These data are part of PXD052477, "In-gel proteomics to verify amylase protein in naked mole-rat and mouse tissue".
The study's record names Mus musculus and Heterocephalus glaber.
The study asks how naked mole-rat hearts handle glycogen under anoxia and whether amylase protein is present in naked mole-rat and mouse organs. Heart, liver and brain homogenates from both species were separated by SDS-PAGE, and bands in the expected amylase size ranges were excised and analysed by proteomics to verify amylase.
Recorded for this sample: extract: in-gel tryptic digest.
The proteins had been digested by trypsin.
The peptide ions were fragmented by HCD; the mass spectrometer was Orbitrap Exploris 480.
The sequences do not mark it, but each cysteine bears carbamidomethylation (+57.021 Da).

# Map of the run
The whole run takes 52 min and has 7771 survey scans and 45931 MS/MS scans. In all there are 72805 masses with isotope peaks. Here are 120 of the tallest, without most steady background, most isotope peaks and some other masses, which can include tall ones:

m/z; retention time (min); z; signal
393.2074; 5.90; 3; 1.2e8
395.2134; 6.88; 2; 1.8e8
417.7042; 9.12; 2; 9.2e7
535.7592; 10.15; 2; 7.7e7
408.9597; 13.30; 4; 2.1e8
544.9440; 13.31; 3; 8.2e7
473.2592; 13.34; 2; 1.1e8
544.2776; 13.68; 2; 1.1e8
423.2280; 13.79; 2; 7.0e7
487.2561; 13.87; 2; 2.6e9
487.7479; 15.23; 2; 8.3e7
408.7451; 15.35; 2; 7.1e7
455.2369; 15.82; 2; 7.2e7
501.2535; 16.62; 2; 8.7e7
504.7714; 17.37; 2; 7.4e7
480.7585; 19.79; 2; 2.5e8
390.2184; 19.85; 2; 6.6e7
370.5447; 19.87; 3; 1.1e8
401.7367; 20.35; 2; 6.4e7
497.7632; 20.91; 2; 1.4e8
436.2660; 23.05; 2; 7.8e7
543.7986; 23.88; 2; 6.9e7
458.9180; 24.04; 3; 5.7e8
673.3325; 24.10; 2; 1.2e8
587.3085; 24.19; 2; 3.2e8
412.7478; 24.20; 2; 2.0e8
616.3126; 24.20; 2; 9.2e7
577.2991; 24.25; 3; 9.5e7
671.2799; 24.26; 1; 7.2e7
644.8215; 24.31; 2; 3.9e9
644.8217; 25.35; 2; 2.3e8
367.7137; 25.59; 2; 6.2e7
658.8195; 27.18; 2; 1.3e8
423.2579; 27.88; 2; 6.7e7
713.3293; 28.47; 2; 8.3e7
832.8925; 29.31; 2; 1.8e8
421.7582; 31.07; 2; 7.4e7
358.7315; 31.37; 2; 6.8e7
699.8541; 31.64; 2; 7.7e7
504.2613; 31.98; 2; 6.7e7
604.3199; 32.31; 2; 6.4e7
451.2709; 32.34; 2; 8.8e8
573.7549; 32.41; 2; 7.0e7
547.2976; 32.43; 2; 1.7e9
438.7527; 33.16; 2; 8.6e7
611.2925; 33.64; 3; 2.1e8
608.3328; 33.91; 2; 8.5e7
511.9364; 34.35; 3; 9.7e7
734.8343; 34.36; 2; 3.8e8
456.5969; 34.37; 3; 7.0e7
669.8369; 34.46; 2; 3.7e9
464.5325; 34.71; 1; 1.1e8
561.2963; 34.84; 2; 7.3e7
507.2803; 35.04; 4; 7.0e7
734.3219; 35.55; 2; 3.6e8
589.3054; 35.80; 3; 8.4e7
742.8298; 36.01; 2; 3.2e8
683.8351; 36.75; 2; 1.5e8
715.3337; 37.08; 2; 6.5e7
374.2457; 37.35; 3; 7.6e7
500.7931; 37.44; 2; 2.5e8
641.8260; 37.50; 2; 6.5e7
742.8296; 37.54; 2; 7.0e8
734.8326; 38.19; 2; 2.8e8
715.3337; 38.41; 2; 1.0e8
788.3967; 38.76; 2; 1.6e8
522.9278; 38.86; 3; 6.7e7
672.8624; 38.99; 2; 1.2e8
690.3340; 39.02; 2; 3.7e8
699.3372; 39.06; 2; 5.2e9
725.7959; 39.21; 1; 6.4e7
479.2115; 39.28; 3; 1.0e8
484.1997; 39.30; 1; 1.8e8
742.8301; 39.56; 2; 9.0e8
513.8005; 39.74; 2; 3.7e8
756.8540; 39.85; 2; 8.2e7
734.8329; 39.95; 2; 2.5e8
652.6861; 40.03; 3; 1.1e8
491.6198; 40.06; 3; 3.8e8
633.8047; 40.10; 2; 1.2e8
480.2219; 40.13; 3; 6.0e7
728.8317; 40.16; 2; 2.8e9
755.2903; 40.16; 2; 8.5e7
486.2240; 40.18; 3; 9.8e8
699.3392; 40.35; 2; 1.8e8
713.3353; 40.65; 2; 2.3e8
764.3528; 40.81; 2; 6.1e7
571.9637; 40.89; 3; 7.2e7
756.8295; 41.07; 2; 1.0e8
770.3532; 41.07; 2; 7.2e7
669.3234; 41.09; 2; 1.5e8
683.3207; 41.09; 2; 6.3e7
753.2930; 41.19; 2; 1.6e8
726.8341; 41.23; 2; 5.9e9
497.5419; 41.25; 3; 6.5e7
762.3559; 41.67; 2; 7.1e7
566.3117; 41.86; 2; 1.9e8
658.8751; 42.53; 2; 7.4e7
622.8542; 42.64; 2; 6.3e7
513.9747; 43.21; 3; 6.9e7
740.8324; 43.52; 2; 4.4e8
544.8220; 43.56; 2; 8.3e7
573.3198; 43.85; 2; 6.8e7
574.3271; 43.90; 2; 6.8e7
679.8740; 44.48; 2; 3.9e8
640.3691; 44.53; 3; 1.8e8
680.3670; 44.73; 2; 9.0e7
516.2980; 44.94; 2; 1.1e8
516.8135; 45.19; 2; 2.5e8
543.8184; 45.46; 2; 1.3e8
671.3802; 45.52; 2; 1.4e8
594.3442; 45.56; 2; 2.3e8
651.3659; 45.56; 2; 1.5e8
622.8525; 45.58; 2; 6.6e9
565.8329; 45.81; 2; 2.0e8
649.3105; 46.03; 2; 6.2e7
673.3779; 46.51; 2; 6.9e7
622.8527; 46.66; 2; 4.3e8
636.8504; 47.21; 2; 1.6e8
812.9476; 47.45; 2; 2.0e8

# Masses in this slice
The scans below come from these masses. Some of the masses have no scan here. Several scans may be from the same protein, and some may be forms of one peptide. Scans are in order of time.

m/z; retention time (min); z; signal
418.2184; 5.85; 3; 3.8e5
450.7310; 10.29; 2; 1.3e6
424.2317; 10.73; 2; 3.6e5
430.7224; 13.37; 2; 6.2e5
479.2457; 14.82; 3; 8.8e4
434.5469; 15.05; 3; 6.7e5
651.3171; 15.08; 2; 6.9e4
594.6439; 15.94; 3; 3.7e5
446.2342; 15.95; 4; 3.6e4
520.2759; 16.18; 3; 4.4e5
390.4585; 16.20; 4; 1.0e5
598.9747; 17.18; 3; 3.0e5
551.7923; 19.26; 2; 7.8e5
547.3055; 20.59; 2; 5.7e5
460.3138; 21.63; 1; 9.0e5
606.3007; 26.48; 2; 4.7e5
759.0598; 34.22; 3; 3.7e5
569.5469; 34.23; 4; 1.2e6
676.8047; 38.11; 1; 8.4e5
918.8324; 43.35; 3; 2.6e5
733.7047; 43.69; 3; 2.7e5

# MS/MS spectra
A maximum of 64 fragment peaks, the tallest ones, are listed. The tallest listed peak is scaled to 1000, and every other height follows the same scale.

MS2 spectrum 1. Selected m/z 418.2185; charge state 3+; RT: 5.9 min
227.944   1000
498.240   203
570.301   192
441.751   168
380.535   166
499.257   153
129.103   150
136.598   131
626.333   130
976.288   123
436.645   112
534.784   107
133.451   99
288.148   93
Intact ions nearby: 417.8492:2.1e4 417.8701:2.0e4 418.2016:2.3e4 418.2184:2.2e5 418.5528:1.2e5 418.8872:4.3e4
Fragment matches: {"y4": 498.240, "y5": 626.333, "y7++": 441.751, "y9++": 534.784, "y10++": 570.301, "y10+++": 380.535, "b5": 499.257}
Candidates:
1. [Acetyl]-AAADKQKHEGR (confident, 99%)
From: 5'-AMP-activated protein kinase catalytic subunit alpha-1 (Prkaa1, A0AAX6PCA8, Heterocephalus glaber)

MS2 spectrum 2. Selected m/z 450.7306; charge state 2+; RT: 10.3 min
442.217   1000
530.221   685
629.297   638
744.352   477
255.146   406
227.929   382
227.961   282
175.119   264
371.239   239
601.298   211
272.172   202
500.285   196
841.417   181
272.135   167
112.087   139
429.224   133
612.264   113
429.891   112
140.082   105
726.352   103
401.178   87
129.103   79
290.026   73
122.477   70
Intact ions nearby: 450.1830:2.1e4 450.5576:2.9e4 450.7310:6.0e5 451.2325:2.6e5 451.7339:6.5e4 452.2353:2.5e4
Fragment matches: {"y1": 175.119, "y2": 272.172, "y3": 371.239, "y4": 500.285, "y6": 744.352, "b2": 272.135, "b3": 401.178, "b4": 530.221, "y2-NH3": 255.146, "b5-NH3": 612.264, "precursor-NH3++": 442.217, "immonium R-NH3": 112.087}
Candidates:
1. RDEEVPR (confident, 99%)
From: Titin (Ttn, A0AAX6S487, Heterocephalus glaber)

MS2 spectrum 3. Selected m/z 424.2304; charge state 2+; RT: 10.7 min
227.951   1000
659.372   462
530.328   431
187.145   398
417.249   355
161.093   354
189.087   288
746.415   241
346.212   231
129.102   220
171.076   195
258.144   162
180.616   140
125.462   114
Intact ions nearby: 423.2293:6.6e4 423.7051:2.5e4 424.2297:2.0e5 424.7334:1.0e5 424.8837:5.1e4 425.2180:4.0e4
Fragment matches: {"y3": 346.212, "y4": 417.249, "y5": 530.328, "y6": 659.372, "y7": 746.415, "b2": 189.087, "y1-H2O": 129.102, "y2-NH3": 258.144, "b2-H2O": 171.076, "a2": 161.093}
Candidates:
1. TSEIAAQK (confident, 99%)
From: Titin (Ttn, A0AAX6S487, Heterocephalus glaber)

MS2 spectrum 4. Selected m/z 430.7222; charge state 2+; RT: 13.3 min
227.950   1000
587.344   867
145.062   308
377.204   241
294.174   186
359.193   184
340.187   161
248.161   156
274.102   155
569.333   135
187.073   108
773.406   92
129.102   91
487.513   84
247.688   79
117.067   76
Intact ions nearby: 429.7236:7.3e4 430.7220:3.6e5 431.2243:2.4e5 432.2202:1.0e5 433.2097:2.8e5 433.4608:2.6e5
Fragment matches: {"y2": 248.161, "y3": 377.204, "y5": 587.344, "y5++": 294.174, "y7": 773.406, "b2": 145.062, "b3": 274.102, "y1-H2O": 129.102, "y3-H2O": 359.193, "y5-H2O": 569.333, "a2": 117.067, "internal GE": 187.073, "internal EPI": 340.187}
Candidates:
1. SGEPIETK (confident, 99%)
From: Titin (Ttn, A0AAX6S487, Heterocephalus glaber)

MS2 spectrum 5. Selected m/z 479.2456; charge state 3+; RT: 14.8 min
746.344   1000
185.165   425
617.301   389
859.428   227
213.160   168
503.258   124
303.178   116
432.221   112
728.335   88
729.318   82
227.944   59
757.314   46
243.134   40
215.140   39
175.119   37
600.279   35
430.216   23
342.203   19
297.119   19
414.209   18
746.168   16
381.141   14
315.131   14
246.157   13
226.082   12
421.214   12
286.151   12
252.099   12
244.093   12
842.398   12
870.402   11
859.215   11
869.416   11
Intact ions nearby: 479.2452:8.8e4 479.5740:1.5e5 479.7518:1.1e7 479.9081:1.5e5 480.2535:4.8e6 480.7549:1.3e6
Fragment matches: -
Candidates: no confident match
Some peaks fit a peptide that may have been co-isolated: VLENAEGAR/2 at m/z 479.75, with y1 175.119, b2 213.160, y2 246.157, y3 303.178, b3 342.203, y4 432.221, y5 503.258, y6 617.301, y7 746.344, y8 859.428

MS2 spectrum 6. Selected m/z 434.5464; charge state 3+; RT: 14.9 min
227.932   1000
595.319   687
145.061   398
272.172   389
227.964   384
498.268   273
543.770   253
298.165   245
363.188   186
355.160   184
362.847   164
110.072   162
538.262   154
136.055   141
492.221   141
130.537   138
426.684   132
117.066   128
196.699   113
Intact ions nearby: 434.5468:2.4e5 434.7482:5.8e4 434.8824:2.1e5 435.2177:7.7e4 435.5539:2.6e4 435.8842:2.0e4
Fragment matches: {"y2": 272.172, "y4": 498.268, "y5": 595.319, "y5++": 298.165, "y9++": 543.770, "y9+++": 362.847, "b2": 145.061, "a2": 117.066, "internal PQE": 355.160, "internal PQEH": 492.221, "immonium H": 110.072}
Candidates:
1. SGAPQEHPPEPR (probable, 90%)
From: Transforming growth factor beta-1-induced transcript 1 protein (TGFB1I1, A0A0P6JK87, Heterocephalus glaber)

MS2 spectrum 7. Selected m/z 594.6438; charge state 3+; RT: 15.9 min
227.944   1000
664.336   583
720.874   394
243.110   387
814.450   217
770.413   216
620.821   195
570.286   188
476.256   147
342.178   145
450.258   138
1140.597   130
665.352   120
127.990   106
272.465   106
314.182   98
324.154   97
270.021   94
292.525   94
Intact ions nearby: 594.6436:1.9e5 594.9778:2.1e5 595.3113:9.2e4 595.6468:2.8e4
Fragment matches: {"y4": 450.258, "y7": 814.450, "y8++": 476.256, "y11++": 620.821, "y12++": 664.336, "y13++": 720.874, "y14++": 770.413, "b3": 243.110, "b4": 342.178, "a4": 314.182}
Candidates:
1. GGQVISTSTHHQVTTTK (confident, 99%)
From: Titin (Ttn, A0AAX6S487, Heterocephalus glaber)

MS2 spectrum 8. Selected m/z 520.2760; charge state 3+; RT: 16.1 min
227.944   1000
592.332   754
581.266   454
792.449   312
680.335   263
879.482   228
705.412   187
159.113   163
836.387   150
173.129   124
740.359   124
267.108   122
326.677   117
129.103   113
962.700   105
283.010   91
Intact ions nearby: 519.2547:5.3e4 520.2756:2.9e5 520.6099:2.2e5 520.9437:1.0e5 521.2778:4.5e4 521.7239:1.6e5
Fragment matches: {"y5": 592.332, "y6": 705.412, "y7": 792.449, "y8": 879.482, "b5": 581.266, "b6": 680.335, "y1-H2O": 129.103, "b8-H2O": 836.387, "a2": 159.113, "internal HE": 267.108}
Candidates:
1. SVHEQVSSISETKK (probable, 90%)
From: Titin (Ttn, A0AAX6S487, Heterocephalus glaber)

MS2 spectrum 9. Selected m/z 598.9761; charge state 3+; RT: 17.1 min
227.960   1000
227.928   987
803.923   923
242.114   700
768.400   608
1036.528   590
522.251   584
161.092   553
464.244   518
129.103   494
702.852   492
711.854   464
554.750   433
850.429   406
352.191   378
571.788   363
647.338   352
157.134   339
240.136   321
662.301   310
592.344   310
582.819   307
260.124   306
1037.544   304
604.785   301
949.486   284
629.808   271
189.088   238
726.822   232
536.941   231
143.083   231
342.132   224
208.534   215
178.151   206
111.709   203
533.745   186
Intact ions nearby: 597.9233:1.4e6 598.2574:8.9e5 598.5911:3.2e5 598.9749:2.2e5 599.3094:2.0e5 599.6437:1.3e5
Fragment matches: {"y4": 464.244, "y5": 592.344, "y7": 850.429, "y8": 949.486, "y9": 1036.528, "y10++": 582.819, "y11++": 647.338, "y12++": 711.854, "y13++": 768.400, "y14++": 803.923, "b2": 189.088, "b3": 260.124, "y6-H2O++": 352.191, "y12-H2O++": 702.852, "b3-H2O": 242.114, "a2": 161.092}
Candidates:
1. STALEEKSVEEKSTTR (confident, 99%)
From: Titin (Ttn, A0AAX6S487, Heterocephalus glaber)

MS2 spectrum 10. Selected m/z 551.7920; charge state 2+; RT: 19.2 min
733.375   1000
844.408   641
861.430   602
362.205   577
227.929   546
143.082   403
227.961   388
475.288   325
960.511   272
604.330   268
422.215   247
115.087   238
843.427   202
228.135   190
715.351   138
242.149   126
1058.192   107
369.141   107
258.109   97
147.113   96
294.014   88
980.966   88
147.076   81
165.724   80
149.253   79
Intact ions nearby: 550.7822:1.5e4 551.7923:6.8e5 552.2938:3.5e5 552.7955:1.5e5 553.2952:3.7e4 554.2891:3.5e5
Fragment matches: {"y1": 147.113, "y3": 362.205, "y4": 475.288, "y5": 604.330, "y6": 733.375, "y7": 861.430, "y8": 960.511, "b2": 143.082, "b3": 242.149, "y6-H2O": 715.351, "y7-H2O": 843.427, "y7-NH3": 844.408, "y7-H2O++": 422.215, "a2": 115.087, "internal VQ": 228.135, "internal QE": 258.109}
Candidates:
1. AAVQEEISQK (confident, 99%)
From: Titin (Ttn, A0AAX6S487, Heterocephalus glaber)

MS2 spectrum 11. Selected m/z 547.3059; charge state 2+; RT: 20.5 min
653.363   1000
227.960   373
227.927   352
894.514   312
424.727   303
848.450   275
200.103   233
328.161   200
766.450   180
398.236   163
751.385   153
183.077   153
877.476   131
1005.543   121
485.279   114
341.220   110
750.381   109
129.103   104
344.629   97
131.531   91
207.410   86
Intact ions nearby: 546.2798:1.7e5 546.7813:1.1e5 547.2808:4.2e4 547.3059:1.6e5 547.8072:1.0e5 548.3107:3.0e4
Fragment matches: {"y3": 341.220, "y4": 398.236, "y5": 485.279, "y7": 653.363, "y8": 766.450, "y9": 894.514, "b2": 200.103, "b3": 328.161, "y1-H2O": 129.103, "y9-NH3": 877.476, "y10-NH3": 1005.543, "b2-NH3": 183.077}
Candidates:
1. AQQLPASGPPK (confident, 99%)
From: Titin (Ttn, A0AAX6S487, Heterocephalus glaber)

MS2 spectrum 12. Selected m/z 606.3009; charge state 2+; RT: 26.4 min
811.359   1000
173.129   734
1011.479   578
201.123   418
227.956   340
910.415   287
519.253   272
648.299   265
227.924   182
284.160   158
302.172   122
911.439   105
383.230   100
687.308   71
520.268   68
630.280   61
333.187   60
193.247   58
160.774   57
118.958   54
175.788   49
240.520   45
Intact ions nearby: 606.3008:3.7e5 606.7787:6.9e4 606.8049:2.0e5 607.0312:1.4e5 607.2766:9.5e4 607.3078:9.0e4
Fragment matches: {"y3": 333.187, "y5": 519.253, "y6": 648.299, "y7": 811.359, "y8": 910.415, "y9": 1011.479, "b2": 201.123, "b3": 302.172, "y6-H2O": 630.280, "b3-H2O": 284.160, "b4-H2O": 383.230, "a2": 173.129}
Candidates:
1. SITVYEGESAR (confident, 99%)
From: Titin (Ttn, A0AAX6S487, Heterocephalus glaber)

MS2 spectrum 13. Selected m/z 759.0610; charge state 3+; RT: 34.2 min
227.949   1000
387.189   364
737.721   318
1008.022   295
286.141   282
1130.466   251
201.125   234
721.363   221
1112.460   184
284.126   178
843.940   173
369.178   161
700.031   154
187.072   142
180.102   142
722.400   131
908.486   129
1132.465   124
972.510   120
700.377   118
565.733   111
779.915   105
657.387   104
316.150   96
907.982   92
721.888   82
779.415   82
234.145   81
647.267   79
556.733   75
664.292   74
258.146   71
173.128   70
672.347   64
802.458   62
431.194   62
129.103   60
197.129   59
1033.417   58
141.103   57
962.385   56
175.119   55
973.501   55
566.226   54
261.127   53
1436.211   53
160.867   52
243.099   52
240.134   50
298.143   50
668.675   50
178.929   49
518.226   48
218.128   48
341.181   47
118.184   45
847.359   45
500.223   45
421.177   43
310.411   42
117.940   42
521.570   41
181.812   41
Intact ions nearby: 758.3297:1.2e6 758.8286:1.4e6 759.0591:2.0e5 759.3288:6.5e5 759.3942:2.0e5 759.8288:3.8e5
Fragment matches: {"y1": 175.119, "y11++": 657.387, "y13++": 779.415, "y14++": 843.940, "y15++": 907.982, "y16++": 972.510, "y17++": 1008.022, "y17+++": 672.347, "y18+++": 721.363, "b2": 261.127, "b2-CH4SO": 197.129, "precursor-CH4SO+++": 737.721, "y13++ M+1": 779.915, "y15++ M+1": 908.486}
Candidates:
1. IM[Oxidation]AEKEDEELLRPVTTTQR (probable, 90%)
From: Titin (Ttn, A0AAX6S487, Heterocephalus glaber)

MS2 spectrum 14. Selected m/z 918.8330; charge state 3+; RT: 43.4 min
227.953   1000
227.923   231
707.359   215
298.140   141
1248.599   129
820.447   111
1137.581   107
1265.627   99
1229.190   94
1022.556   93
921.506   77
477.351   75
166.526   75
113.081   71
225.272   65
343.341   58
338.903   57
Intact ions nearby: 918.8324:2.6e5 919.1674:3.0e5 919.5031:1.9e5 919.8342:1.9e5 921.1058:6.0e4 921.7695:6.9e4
Fragment matches: {"y7": 707.359, "y8": 820.447, "y9": 921.506, "y10": 1022.556, "y11": 1137.581, "y12": 1265.627, "y24++": 1229.190, "b3": 298.140, "y12-NH3": 1248.599}
Candidates:
1. APEPISSKPVIVTGLQDTTISSDSIAK (probable, 90%)
From: Titin (Ttn, A0AAX6S487, Heterocephalus glaber)

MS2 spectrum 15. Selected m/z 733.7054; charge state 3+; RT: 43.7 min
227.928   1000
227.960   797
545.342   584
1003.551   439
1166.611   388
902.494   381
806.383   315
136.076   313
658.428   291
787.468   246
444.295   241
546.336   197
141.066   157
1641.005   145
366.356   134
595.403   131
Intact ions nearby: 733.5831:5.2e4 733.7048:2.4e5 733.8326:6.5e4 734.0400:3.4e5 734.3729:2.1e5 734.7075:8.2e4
Fragment matches: {"y4": 444.295, "y5": 545.342, "y6": 658.428, "y7": 787.468, "y8": 902.494, "y9": 1003.551, "y10": 1166.611, "b7": 806.383, "immonium Y": 136.076}
Candidates:
1. NKYAVDDVQYTDEITGVLR (probable, 90%)
From: Xaa-Pro dipeptidase (PEPD, A0A0P6JU66, Heterocephalus glaber)

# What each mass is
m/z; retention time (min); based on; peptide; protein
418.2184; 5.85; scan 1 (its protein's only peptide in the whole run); [Acetyl]-AAADKQKHEGR; Prkaa1 (rests on one peptide)
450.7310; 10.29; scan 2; RDEEVPR; Ttn
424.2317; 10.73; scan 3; TSEIAAQK; Ttn
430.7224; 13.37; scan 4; SGEPIETK; Ttn
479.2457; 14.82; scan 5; unlabelled; -
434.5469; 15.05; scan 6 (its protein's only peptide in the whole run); SGAPQEHPPEPR; TGFB1I1 (rests on one peptide)
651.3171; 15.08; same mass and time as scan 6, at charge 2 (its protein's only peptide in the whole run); SGAPQEHPPEPR; TGFB1I1 (rests on one peptide)
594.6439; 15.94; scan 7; GGQVISTSTHHQVTTTK; Ttn
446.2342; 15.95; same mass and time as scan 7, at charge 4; GGQVISTSTHHQVTTTK; Ttn
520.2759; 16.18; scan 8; SVHEQVSSISETKK; Ttn
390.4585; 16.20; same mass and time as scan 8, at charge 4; SVHEQVSSISETKK; Ttn
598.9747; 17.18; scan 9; STALEEKSVEEKSTTR; Ttn
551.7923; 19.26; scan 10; AAVQEEISQK; Ttn
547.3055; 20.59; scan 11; AQQLPASGPPK; Ttn
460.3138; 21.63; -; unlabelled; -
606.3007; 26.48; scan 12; SITVYEGESAR; Ttn
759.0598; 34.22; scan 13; IM[Oxidation]AEKEDEELLRPVTTTQR; Ttn
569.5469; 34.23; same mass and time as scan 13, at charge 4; IM[Oxidation]AEKEDEELLRPVTTTQR; Ttn
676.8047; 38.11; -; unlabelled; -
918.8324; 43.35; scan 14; APEPISSKPVIVTGLQDTTISSDSIAK; Ttn
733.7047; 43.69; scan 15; NKYAVDDVQYTDEITGVLR; PEPD

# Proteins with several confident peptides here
- Scans 2, 3, 4, 7, 8, 9, 10, 11, 12, 13 and 14: 11 peptides of Titin (Ttn, A0AAX6S487, Heterocephalus glaber). These scans cover residues 33128-33146, 33408-33414, 33470-33485, 33501-33511, 33529-33545, 33642-33652, 33746-33759, 33777-33784, 33790-33816 and 33903-33920 of its 34360 residues.